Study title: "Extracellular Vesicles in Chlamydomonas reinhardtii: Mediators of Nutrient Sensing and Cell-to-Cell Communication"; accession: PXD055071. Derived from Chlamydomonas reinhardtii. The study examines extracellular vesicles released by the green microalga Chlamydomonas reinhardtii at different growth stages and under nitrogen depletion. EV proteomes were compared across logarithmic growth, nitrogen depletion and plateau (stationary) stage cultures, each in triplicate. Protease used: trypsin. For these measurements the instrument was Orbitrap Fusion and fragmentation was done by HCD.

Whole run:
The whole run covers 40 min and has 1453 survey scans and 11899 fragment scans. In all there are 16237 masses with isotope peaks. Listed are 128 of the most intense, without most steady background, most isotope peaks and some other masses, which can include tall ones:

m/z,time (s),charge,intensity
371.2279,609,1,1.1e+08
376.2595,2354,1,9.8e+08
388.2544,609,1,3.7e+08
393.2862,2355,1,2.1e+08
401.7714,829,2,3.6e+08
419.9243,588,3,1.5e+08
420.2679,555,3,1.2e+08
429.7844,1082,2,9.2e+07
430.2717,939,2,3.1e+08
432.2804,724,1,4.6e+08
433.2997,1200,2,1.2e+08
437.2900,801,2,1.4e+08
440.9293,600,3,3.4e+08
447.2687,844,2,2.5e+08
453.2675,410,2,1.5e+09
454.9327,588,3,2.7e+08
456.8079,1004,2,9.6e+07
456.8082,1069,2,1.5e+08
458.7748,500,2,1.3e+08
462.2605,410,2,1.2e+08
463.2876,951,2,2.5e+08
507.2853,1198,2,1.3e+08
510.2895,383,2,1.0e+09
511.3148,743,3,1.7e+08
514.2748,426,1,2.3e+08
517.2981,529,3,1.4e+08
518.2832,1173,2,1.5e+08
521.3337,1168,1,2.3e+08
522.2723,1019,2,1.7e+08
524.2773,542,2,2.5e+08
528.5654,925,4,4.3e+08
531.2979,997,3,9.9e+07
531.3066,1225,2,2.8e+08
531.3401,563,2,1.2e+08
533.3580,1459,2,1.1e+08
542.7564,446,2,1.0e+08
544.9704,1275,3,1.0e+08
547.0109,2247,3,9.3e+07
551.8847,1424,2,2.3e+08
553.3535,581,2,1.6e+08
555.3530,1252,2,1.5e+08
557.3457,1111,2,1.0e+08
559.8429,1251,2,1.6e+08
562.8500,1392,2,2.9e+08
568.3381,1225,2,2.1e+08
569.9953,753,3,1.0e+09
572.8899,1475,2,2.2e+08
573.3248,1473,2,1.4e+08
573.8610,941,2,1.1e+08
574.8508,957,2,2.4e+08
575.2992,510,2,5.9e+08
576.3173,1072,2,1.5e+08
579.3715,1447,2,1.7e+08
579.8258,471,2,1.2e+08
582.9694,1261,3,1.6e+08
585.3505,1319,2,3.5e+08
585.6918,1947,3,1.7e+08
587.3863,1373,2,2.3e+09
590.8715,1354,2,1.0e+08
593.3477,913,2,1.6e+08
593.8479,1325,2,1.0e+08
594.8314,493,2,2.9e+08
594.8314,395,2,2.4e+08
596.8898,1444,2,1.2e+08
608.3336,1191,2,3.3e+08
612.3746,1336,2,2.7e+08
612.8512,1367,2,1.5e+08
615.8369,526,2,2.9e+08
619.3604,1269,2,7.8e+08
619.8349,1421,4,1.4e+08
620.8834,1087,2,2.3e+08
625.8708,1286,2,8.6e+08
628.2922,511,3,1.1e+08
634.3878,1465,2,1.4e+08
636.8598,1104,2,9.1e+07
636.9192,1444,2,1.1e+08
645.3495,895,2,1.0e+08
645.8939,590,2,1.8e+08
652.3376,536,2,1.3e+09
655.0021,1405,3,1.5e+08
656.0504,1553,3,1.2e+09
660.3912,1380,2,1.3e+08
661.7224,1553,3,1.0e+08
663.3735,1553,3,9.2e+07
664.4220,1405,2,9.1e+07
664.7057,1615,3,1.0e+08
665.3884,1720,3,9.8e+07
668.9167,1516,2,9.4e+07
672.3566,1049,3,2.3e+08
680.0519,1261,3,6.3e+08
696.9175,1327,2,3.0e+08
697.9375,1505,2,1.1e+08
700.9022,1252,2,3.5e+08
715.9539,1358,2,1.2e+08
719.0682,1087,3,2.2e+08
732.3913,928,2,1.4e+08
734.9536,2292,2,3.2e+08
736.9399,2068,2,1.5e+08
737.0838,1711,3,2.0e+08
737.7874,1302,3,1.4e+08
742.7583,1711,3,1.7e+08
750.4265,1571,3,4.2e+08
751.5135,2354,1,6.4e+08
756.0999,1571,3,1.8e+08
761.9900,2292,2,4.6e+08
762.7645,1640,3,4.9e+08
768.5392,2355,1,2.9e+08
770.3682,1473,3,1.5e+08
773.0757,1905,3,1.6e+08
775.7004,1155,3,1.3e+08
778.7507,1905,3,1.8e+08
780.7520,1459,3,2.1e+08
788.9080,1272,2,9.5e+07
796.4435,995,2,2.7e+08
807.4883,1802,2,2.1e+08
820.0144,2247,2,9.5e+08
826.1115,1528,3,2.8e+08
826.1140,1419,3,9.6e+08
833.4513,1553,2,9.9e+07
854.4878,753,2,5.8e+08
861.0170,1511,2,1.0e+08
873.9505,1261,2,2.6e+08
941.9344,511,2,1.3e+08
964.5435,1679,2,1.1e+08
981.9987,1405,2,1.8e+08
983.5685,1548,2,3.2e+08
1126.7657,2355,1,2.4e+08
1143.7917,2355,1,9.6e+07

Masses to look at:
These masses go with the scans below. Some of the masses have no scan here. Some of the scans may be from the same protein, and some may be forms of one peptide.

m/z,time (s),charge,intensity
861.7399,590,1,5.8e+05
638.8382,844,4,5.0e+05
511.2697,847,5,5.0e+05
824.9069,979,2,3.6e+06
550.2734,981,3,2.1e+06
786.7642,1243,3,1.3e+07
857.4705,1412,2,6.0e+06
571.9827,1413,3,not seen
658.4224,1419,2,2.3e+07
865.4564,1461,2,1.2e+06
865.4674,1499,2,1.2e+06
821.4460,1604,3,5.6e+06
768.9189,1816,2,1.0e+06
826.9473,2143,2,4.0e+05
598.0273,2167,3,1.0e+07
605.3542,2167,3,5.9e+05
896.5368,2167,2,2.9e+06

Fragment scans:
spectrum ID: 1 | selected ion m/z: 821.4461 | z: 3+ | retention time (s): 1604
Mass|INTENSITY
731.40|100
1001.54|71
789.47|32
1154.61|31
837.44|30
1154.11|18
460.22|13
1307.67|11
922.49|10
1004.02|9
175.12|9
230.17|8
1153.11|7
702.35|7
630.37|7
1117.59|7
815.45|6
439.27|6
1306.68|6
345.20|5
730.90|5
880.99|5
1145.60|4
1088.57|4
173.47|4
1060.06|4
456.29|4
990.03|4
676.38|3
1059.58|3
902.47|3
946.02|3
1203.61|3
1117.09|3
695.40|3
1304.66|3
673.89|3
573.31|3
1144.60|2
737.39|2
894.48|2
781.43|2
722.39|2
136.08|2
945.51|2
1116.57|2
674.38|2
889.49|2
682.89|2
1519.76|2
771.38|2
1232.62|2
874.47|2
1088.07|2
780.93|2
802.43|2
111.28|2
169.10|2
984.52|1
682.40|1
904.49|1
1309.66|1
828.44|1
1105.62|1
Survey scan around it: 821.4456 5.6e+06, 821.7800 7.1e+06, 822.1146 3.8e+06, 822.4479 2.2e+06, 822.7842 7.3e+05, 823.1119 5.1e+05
Assignment: [+229.1629]-DDIESLK[+229.1629]SDPDIGYPAIR (confidence 99%)
Marked peaks:
b9^2+	731.40
y9	1001.54
y7	789.47
b11^2+	837.44
b2	460.22
b13^2+	922.49
b14^2+	1004.02
y1	175.12
intact tag	230.17
b4	702.35
b7^2+	630.37
prec-18^3+	815.45
y4-17	439.27
b1	345.20
y14^2+	880.99
b16^2+ isotope	1088.57
y4	456.29
y6	676.38
y17^2+	1059.58
b6	902.47
y15^2+ isotope	946.02
y11	1203.61
b8^2+	673.89
b3	573.31
b17^2+	1144.60
y12^2+ isotope	781.43
b9-18^2+	722.39
imm Y	136.08
y15^2+	945.51
y10	1116.57
b5-18	771.38
a6	874.47
b16^2+	1088.07
y12^2+	780.93
internal-PA	169.10
y9-17	984.52
y8	904.49
b11-18^2+	828.44

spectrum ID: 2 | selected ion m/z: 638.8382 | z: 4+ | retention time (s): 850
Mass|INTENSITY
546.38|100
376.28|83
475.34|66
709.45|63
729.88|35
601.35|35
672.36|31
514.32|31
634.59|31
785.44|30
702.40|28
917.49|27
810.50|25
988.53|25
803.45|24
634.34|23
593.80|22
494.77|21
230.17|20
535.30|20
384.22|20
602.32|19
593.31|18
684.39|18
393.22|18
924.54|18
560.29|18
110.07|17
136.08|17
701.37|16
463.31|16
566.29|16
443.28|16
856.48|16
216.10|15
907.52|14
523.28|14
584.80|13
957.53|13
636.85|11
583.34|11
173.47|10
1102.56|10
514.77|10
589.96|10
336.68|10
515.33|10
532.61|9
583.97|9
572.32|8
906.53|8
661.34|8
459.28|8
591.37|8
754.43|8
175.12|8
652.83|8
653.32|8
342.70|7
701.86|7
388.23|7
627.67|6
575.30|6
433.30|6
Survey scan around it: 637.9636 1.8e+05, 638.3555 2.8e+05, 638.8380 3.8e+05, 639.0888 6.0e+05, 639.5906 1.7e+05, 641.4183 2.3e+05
Assignment: [+229.1629]-K[+229.1629]SENPEEEGHTALHFAAAR (confidence 99%)
Marked peaks:
b9^2+	729.88
y6	672.36
prec-17^4+	634.59
y7	785.44
prec-18^4+	634.34
intact tag	230.17
y5	535.30
y7^2+	393.22
imm H	110.07
b8^2+	701.37
b11^3+	566.29
y8	856.48
y9	957.53
b7^2+	636.85
b12^3+	589.96
y6^2+	336.68
b10^3+	532.61
b6^2+	572.32
b4^2+	459.28
y1	175.12
y4	388.23
b13^3+	627.67

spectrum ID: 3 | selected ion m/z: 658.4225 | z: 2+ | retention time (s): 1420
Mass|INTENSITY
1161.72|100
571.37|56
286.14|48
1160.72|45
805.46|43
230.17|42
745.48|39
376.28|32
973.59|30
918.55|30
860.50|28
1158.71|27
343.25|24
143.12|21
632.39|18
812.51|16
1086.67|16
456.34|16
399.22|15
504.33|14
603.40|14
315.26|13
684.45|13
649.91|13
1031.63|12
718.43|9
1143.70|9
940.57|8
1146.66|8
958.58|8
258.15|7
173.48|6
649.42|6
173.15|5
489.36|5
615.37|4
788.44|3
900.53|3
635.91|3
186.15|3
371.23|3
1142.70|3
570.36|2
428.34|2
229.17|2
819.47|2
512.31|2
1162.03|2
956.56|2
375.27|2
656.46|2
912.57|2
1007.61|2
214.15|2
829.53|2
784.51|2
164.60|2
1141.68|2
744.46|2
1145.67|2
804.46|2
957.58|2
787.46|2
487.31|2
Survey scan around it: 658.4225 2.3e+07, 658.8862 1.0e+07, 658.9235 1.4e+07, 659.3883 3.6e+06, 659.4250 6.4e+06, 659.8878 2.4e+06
Assignment: [+229.1629]-LLDIQQK[+229.1629] (confidence 99%)
Marked peaks:
b3	571.37
intact tag	230.17
y4	745.48
y1	376.28
y6	973.59
y5	860.50
b1	343.25
y3	632.39
b5	812.51
b2	456.34
y2	504.33
a1	315.26
b4	684.45
prec-17^2+	649.91
b6	940.57
prec-18^2+	649.42
y3-17	615.37
a2	428.34
y6-17	956.56
a4	656.46
a6	912.57
a5	784.51
y2-17	487.31

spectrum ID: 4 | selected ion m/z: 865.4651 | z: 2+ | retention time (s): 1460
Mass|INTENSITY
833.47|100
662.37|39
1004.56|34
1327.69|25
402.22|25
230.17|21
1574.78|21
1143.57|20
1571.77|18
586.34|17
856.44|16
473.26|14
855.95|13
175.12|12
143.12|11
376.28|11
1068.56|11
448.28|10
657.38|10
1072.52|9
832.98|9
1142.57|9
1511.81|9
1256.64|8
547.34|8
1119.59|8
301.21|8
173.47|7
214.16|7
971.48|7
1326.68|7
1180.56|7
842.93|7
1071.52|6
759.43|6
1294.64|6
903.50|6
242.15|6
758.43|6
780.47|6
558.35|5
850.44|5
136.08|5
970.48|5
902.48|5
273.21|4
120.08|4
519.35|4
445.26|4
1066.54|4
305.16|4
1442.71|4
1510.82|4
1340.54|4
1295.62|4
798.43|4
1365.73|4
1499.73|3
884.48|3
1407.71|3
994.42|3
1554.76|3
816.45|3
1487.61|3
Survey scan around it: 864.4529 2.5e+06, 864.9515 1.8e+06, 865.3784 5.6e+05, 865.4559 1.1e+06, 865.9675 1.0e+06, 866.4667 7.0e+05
Assignment: [+229.1629]-AFVDPTM[+31.9898]M[+15.9949]ALK[+229.1629] (confidence 85%)
Marked peaks:
prec-64^2+	833.47
b4	662.37
y7-64	1004.56
intact tag	230.17
y1	376.28
y7	1068.56
b2	448.28
b3	547.34
y8-64	1119.59
b1	301.21
a1	273.21
imm F	120.08
a3	519.35
y10-64	1365.73

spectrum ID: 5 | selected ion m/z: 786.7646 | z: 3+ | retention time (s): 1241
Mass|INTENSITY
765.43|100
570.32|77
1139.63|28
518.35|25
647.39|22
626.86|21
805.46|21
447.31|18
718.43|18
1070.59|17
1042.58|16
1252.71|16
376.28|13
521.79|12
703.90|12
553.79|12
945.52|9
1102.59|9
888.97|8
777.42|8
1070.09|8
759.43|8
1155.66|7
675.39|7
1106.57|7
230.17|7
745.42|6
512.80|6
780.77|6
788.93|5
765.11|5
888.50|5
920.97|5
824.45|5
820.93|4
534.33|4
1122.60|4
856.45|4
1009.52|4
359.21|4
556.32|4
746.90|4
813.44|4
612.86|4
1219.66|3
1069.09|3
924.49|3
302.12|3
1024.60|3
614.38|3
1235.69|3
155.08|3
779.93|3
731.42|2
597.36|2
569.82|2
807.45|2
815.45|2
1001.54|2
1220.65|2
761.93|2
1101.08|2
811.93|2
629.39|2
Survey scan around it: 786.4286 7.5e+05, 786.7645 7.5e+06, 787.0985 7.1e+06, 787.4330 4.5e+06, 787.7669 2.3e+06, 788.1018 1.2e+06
Assignment: [+229.1629]-EVRPALEDLPGM[+15.9949]SAEAAK[+229.1629] (confidence 99%)
Marked peaks:
prec-64^3+	765.43
b8^2+	570.32
b8	1139.63
y3	518.35
y4	647.39
b9^2+	626.86
y6	805.46
y2	447.31
y5	718.43
y9-64	1042.58
b9	1252.71
y1	376.28
y9-64^2+	521.79
b11^2+	703.90
y9^2+	553.79
y8-64	945.52
b12^2+	777.42
y10-64	1155.66
b10^2+	675.39
y9	1106.57
intact tag	230.17
b7^2+	512.80
prec-18^3+	780.77
y7-64	888.50
b15^2+	920.97
b13^2+	820.93
b8-17	1122.60
b14^2+	856.45
y8	1009.52
b1	359.21
y10	1219.66
internal-PGM[+15.9949]	302.12
b7	1024.60
b3	614.38
b9-17	1235.69
internal-PG	155.08
b3-17	597.36
b13-18^2+	811.93
y4-18	629.39

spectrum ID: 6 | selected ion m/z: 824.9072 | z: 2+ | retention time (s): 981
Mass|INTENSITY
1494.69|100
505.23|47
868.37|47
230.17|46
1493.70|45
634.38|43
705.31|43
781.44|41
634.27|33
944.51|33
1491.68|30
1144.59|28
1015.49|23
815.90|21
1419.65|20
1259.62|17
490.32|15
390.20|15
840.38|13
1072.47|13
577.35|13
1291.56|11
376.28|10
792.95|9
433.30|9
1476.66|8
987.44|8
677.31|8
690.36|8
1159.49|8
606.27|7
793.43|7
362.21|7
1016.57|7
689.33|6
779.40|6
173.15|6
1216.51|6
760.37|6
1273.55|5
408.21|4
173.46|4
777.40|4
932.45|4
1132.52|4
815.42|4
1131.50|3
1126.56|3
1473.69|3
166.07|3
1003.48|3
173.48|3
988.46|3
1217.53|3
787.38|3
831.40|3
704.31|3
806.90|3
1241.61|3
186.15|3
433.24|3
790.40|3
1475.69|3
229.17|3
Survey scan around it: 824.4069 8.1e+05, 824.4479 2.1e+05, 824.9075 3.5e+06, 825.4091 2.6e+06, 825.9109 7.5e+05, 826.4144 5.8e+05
Assignment: [+229.1629]-C[+57.0215]DEAYFGSGGK[+229.1629] (confidence 99%)
Marked peaks:
b2	505.23
b5	868.37
intact tag	230.17
y5	634.38
b4	705.31
y6	781.44
b3	634.27
y7	944.51
y9	1144.59
prec-18^2+	815.90
y10	1259.62
y3	490.32
b1	390.20
a5	840.38
b7	1072.47
y4	577.35
y1	376.28
y2	433.30
a4	677.31
b8	1159.49
a3	606.27
a1	362.21
b9	1216.51
b10	1273.55
a8	1131.50
y9-18	1126.56
y10-18	1241.61

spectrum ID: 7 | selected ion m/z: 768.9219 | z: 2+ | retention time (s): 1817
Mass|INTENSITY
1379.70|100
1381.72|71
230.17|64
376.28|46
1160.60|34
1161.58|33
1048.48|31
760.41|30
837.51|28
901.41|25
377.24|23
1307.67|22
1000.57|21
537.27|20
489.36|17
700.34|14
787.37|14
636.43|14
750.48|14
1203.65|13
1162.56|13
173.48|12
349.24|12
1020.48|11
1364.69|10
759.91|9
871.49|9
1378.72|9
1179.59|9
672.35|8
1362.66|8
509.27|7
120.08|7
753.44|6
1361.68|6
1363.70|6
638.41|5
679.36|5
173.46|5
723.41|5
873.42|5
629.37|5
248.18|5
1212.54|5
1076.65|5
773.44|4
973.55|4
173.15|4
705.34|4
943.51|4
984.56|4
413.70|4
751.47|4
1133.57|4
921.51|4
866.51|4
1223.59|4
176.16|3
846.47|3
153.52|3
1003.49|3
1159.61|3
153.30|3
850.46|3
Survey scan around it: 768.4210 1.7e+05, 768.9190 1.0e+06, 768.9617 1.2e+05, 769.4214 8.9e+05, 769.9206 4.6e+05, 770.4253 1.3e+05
Assignment: [+229.1629]-FC[+57.0215]YSNFLK[+229.1629] (confidence 99%)
Marked peaks:
intact tag	230.17
y1	376.28
y7	1160.60
b7	1161.58
b6	1048.48
prec-17^2+	760.41
y5	837.51
b5	901.41
b1	377.24
y6	1000.57
b2	537.27
y2	489.36
b3	700.34
b4	787.37
y3	636.43
y4	750.48
a1	349.24
a6	1020.48
prec-18^2+	759.91
a3	672.35
a2	509.27
imm F	120.08
a5	873.42
a7	1133.57

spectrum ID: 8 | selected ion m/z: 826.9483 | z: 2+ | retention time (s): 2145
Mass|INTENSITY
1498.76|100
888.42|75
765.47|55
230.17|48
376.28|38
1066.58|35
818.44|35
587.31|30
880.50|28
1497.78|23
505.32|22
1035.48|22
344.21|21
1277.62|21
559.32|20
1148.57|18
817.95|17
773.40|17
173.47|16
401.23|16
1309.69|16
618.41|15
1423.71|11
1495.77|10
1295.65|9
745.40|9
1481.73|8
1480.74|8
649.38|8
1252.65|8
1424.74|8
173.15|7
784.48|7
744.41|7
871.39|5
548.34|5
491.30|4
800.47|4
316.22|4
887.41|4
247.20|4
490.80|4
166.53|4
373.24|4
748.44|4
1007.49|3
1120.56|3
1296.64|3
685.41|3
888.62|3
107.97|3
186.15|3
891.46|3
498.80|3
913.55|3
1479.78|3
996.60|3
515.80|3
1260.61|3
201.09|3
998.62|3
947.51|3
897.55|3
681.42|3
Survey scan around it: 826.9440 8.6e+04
Assignment: [+229.1629]-NGWWDFLEK[+229.1629] (confidence 99%)
Marked peaks:
b5	888.42
y4	765.47
intact tag	230.17
y1	376.28
y6	1066.58
prec-17^2+	818.44
b3	587.31
y5	880.50
y2	505.32
b6	1035.48
b1	344.21
b8	1277.62
a3	559.32
b7	1148.57
prec-18^2+	817.95
b4	773.40
b2	401.23
y8	1309.69
y3	618.41
a4	745.40
y7	1252.65
b5-17	871.39
a1	316.22
a2	373.24
y4-17	748.44
a6	1007.49

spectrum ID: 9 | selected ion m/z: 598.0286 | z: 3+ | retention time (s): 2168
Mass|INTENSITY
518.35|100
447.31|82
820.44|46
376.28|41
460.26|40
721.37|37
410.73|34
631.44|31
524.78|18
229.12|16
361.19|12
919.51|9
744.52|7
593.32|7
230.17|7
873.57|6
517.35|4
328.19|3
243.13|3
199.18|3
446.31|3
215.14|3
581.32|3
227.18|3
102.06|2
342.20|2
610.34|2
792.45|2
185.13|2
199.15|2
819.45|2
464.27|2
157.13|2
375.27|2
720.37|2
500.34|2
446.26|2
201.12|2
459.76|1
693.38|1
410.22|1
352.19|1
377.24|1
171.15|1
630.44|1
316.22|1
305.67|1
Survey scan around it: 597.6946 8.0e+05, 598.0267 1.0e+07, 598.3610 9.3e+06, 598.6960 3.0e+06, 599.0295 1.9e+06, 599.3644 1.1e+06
Assignment: [+229.1629]-FSEQVVELLAAK[+229.1629] (confidence 99%)
Marked peaks:
y3	518.35
y2	447.31
b5	820.44
y1	376.28
b4	721.37
y4	631.44
internal-VE	229.12
b6	919.51
y5	744.52
b3	593.32
intact tag	230.17
y6	873.57
internal-VVE	328.19
internal-EL	243.13
internal-LL-28	199.18
internal-EL-28	215.14
internal-LL	227.18
imm E	102.06
internal-VEL	342.20
a5	792.45
internal-LA	185.13
internal-VV	199.15
b2	464.27
internal-LA-28	157.13
y3-18	500.34
b2-18	446.26
internal-VE-28	201.12
a4	693.38
b1	377.24
internal-VV-28	171.15
y4^2+	316.22

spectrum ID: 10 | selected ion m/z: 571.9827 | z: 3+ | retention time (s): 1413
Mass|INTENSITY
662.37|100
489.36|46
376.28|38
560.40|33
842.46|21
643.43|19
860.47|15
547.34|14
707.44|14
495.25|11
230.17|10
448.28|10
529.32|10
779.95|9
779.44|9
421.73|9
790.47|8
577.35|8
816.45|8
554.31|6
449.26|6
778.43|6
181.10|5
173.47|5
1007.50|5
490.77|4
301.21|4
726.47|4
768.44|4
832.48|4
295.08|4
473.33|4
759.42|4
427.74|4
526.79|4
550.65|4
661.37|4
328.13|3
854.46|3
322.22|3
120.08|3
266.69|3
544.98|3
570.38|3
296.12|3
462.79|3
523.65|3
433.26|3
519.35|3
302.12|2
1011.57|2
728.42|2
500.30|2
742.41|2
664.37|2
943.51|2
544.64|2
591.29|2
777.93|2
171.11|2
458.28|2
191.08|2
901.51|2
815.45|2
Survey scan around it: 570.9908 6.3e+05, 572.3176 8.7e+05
Compared with scan 4, the neutral mass is about 15.99 Da lighter. Shared peaks include scan 4's b1, b2, b3, b4 and y1.
Assignment: [+229.1629]-AFVDPTM[+15.9949]M[+15.9949]ALK[+229.1629] (confidence 99%)
Marked peaks:
b4	662.37
y2	489.36
y1	376.28
y3	560.40
b6-18	842.46
y4-64	643.43
b6	860.47
b3	547.34
y4	707.44
intact tag	230.17
b2	448.28
y5-64	790.47
b7	1007.50
b1	301.21
a6	832.48
internal-M[+15.9949]M[+15.9949]	295.08
b5	759.42
y5^2+	427.74
y7^2+	526.79
prec-64^3+	550.65
y5	854.46
imm F	120.08
a3	519.35
b7-64	943.51

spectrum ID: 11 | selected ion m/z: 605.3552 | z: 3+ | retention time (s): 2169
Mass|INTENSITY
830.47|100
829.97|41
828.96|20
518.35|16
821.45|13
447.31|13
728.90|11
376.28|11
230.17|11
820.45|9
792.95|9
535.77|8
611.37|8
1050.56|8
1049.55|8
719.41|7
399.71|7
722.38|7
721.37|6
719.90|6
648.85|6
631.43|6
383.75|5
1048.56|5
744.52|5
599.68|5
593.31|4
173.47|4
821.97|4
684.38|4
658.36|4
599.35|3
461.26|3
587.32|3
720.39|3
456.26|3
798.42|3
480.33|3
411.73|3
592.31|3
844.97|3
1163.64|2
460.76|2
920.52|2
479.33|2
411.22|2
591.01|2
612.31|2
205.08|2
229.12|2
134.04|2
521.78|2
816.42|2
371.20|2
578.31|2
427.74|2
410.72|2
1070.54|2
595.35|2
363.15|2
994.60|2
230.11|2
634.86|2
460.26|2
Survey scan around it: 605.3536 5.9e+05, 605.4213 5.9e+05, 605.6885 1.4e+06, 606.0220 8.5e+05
Relative to scan 9, the neutral mass is about 21.98 Da heavier. Recurring here: scan 9's b3, b4, b5, y1, y2, y3, y4 and y5.
Assignment: [+229.1629]-FSEQVVELLAAK[+229.1629] with a sodium ion in place of a proton (+21.982 Da); the site is not settled (confidence 90%)
Marked peaks:
y3	518.35
y2	447.31
y1	376.28
intact tag	230.17
b5	820.45
y9^2+	611.37
y11^2+	719.41
b4	721.37
y4	631.43
y5	744.52
prec-17^3+	599.68
b3	593.31
prec-18^3+	599.35
b7	1070.54
y7	994.60

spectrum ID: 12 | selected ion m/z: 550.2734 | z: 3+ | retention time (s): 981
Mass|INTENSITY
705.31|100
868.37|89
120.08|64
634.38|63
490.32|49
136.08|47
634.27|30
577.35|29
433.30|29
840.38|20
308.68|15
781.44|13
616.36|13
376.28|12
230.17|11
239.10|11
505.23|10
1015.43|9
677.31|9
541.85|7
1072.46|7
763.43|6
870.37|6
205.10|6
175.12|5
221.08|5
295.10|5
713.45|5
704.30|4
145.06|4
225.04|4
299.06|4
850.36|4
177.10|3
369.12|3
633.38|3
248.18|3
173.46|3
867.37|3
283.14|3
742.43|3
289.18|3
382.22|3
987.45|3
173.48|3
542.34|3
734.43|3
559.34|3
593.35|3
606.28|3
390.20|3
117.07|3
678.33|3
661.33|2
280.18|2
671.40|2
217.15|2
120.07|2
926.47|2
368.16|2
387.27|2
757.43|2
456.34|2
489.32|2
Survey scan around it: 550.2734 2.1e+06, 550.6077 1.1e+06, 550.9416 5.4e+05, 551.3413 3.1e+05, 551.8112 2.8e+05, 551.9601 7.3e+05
Same neutral mass as scan 6, in a different charge state and at about the same time. The peaks in common include that scan's b5, b7, y1, y2, y3, y4, y5 and y6.
Assignment: [+229.1629]-C[+57.0215]DEAYFGSGGK[+229.1629] (confidence 99%)
Marked peaks:
b4	705.31
b5	868.37
imm F	120.08
y5	634.38
y3	490.32
imm Y	136.08
b3	634.27
y4	577.35
y2	433.30
a5	840.38
y5-18^2+	308.68
y6	781.44
y5-18	616.36
y1	376.28
intact tag	230.17
b2	505.23
b6	1015.43
a4	677.31
b7	1072.46
y6-18	763.43
internal-FG	205.10
internal-GS	145.06
b5-18	850.36
internal-FG-28	177.10
y4^2+	289.18
y6-18^2+	382.22
a6	987.45
y4-18	559.34
a3	606.28
b1	390.20
internal-GS-28	117.07
y4-18^2+	280.18
y2^2+	217.15
internal-YFG	368.16

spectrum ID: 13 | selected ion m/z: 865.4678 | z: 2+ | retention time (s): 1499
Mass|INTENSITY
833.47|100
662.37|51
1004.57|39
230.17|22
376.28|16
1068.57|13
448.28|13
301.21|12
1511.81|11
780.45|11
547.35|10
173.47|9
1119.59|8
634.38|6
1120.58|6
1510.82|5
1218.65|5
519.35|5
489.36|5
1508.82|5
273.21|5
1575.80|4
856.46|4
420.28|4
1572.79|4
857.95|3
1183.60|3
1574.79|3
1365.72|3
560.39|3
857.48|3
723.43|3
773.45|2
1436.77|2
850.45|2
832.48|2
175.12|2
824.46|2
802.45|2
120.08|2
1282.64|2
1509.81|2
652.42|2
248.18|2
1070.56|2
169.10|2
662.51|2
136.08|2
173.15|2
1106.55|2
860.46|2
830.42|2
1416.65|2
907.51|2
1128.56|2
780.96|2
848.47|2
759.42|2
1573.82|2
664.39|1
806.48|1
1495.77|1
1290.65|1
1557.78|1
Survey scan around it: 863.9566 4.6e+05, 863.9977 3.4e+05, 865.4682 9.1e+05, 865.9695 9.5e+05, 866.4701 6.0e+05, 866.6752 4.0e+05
Same precursor as scan 4. A modification may sit on another residue here, which would move the fragments between the two sites. Recurring here: that scan's b1, b2, b3, b4, y1 and y7.
Assignment: [+229.1629]-AFVDPTM[+15.9949]M[+31.9898]ALK[+229.1629] (confidence 90%)
Marked peaks:
prec-64^2+	833.47
b4	662.37
y7-64	1004.57
intact tag	230.17
y1	376.28
y7	1068.57
b2	448.28
b1	301.21
b3	547.35
y8-64	1119.59
a4	634.38
a3	519.35
y2	489.36
a1	273.21
prec-18^2+	856.46
a2	420.28
y8	1183.60
y3	560.39
y4	723.43
a6	832.48
imm F	120.08
y9	1282.64
b8-64	1106.55
b6	860.46
b5	759.42
b10-64	1290.65

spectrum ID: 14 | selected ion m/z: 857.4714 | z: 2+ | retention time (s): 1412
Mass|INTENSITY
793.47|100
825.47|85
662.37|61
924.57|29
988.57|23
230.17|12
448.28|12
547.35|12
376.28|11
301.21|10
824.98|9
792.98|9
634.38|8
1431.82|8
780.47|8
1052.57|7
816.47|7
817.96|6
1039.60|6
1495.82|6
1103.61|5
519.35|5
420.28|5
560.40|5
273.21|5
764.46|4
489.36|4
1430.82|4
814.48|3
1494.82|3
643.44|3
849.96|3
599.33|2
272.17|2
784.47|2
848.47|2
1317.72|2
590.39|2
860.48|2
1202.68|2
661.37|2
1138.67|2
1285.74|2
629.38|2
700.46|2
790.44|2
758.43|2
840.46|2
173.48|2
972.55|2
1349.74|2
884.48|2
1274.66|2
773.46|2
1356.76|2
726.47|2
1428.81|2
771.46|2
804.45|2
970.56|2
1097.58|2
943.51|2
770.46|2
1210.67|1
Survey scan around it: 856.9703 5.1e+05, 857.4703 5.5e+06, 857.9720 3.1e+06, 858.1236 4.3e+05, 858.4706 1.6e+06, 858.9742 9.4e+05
Same neutral mass as scan 10, in a different charge state and at about the same time. Shared peaks include scan 10's b1, b2, b3, b4, b6, y1, y2 and y3.
Assignment: [+229.1629]-AFVDPTM[+15.9949]M[+15.9949]ALK[+229.1629] (confidence 99%)
Marked peaks:
prec-64^2+	825.47
b4	662.37
y7-64	988.57
intact tag	230.17
b2	448.28
b3	547.35
y1	376.28
b1	301.21
a4	634.38
y7	1052.57
y8-64	1103.61
a3	519.35
a2	420.28
y3	560.40
a1	273.21
y2	489.36
y4-64	643.44
prec-18^2+	848.47
b6	860.48
y9-64	1202.68
y10-64	1349.74
b7-64	943.51

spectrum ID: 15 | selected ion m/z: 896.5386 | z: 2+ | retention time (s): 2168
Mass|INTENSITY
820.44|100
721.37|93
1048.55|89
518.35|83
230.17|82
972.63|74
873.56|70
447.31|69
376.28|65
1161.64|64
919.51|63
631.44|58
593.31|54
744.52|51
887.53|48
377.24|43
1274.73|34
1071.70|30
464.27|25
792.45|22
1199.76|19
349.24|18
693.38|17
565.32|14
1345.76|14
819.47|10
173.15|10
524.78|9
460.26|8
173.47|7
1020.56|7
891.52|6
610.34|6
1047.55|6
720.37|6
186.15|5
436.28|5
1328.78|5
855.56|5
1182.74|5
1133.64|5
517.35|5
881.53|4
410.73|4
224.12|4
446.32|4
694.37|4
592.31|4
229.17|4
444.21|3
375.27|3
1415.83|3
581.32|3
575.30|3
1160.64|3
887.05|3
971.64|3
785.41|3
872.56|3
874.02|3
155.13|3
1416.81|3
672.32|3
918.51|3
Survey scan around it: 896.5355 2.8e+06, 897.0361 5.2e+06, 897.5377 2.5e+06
Same neutral mass as scan 9, at another charge and at about the same time. Recurring here: that scan's b5, b6, y1, y2, y3, y4, y5 and y6.
Assignment: [+229.1629]-FSEQVVELLAAK[+229.1629] (confidence 99%)
Marked peaks:
b5	820.44
b4	721.37
b7	1048.55
y3	518.35
intact tag	230.17
y7	972.63
y6	873.56
y2	447.31
y1	376.28
b8	1161.64
b6	919.51
y4	631.44
b3	593.31
y5	744.52
prec-18^2+	887.53
b1	377.24
b9	1274.73
y8	1071.70
b2	464.27
a5	792.45
y9	1199.76
a1	349.24
a4	693.38
a3	565.32
b10	1345.76
a7	1020.56
a6	891.52
a2	436.28
y9-17	1182.74
a8	1133.64
internal-SEQV	444.21
y11	1415.83
b3-18	575.30
b11	1416.81

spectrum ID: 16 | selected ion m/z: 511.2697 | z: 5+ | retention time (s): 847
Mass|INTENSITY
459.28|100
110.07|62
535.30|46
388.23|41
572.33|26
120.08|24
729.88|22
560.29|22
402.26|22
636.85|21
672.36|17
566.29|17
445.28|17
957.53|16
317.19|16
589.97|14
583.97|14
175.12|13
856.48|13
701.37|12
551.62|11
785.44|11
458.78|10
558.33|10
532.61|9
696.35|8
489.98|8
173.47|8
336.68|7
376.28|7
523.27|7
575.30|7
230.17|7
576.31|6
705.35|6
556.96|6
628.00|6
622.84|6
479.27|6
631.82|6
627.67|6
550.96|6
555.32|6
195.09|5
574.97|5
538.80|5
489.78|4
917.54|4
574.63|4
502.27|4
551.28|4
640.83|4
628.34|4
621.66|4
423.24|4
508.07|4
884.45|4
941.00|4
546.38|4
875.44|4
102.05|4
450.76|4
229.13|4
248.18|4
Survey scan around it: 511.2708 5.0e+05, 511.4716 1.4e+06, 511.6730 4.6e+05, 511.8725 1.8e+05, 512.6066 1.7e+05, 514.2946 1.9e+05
The same neutral mass as scan 2, at another charge and at about the same time. Recurring here: scan 2's y1, y4, y5, y6, y6^2+, y7, y8 and y9.
Assignment: [+229.1629]-K[+229.1629]SENPEEEGHTALHFAAAR (confidence 99%)
Marked peaks:
b4^2+	459.28
imm H	110.07
y5	535.30
y4	388.23
b6^2+	572.33
imm F	120.08
b9^2+	729.88
b3^2+	402.26
b7^2+	636.85
y6	672.36
b11^3+	566.29
y9	957.53
y3	317.19
b12^3+	589.97
y1	175.12
y8	856.48
b8^2+	701.37
y7	785.44
b10^3+	532.61
y13-18^2+	696.35
y6^2+	336.68
intact tag	230.17
y11^2+	576.31
y13^2+	705.35
y9^2+	479.27
y12-18^2+	631.82
b13^3+	627.67
internal-GH	195.09
y10-18^2+	538.80
b4	917.54
y12^2+	640.83
b7-17^2+	628.34
internal-HTAL	423.24
b12^2+	884.45
b13^2+	941.00
b12-18^2+	875.44
imm E	102.05
b4-17^2+	450.76
y2-17	229.13

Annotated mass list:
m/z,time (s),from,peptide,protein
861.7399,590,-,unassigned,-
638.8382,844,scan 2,[+229.1629]-K[+229.1629]SENPEEEGHTALHFAAAR,Flagellar associated protein (A0A2K3CXH6)
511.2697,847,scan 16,[+229.1629]-K[+229.1629]SENPEEEGHTALHFAAAR,Flagellar associated protein (A0A2K3CXH6)
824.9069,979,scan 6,[+229.1629]-C[+57.0215]DEAYFGSGGK[+229.1629],Flagellar associated protein (A0A2K3CXH6)
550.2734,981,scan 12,[+229.1629]-C[+57.0215]DEAYFGSGGK[+229.1629],Flagellar associated protein (A0A2K3CXH6)
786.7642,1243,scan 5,[+229.1629]-EVRPALEDLPGM[+15.9949]SAEAAK[+229.1629],Flagellar associated protein (A0A2K3CXH6)
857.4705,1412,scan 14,[+229.1629]-AFVDPTM[+15.9949]M[+15.9949]ALK[+229.1629],Flagellar associated protein (A0A2K3CXH6)
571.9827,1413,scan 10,[+229.1629]-AFVDPTM[+15.9949]M[+15.9949]ALK[+229.1629],Flagellar associated protein (A0A2K3CXH6)
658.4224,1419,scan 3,[+229.1629]-LLDIQQK[+229.1629],Flagellar associated protein (A0A2K3CXH6)
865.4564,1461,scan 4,[+229.1629]-AFVDPTM[+31.9898]M[+15.9949]ALK[+229.1629],Flagellar associated protein (A0A2K3CXH6)
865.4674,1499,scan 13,[+229.1629]-AFVDPTM[+15.9949]M[+31.9898]ALK[+229.1629],Flagellar associated protein (A0A2K3CXH6)
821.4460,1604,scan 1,[+229.1629]-DDIESLK[+229.1629]SDPDIGYPAIR,Flagellar associated protein (A0A2K3CXH6)
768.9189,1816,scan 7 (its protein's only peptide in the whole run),[+229.1629]-FC[+57.0215]YSNFLK[+229.1629],Acyl-coenzyme A oxidase (A0A2K3CUM5) (rests on one peptide)
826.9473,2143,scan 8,[+229.1629]-NGWWDFLEK[+229.1629],Flagellar associated protein (A0A2K3CXH6)
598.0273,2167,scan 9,[+229.1629]-FSEQVVELLAAK[+229.1629],Flagellar associated protein (A0A2K3CXH6)
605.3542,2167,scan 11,"[+229.1629]-FSEQVVELLAAK[+229.1629], carrying a sodium ion in place of a proton (+21.982 Da) at an undetermined site",Flagellar associated protein (A0A2K3CXH6)
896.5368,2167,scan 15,[+229.1629]-FSEQVVELLAAK[+229.1629],Flagellar associated protein (A0A2K3CXH6)

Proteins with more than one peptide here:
- Scans 1, 2, 3, 4, 5, 6, 8, 9, 10, 11, 12, 13, 14, 15 and 16: 8 peptides of Flagellar associated protein (CHLRE_14g614850v5, A0A2K3CXH6). These scans cover residues 64-82, 184-192, 495-506, 1668-1685, 1698-1708, 1793-1810, 1829-1839 and 1852-1858 of its 2057 residues.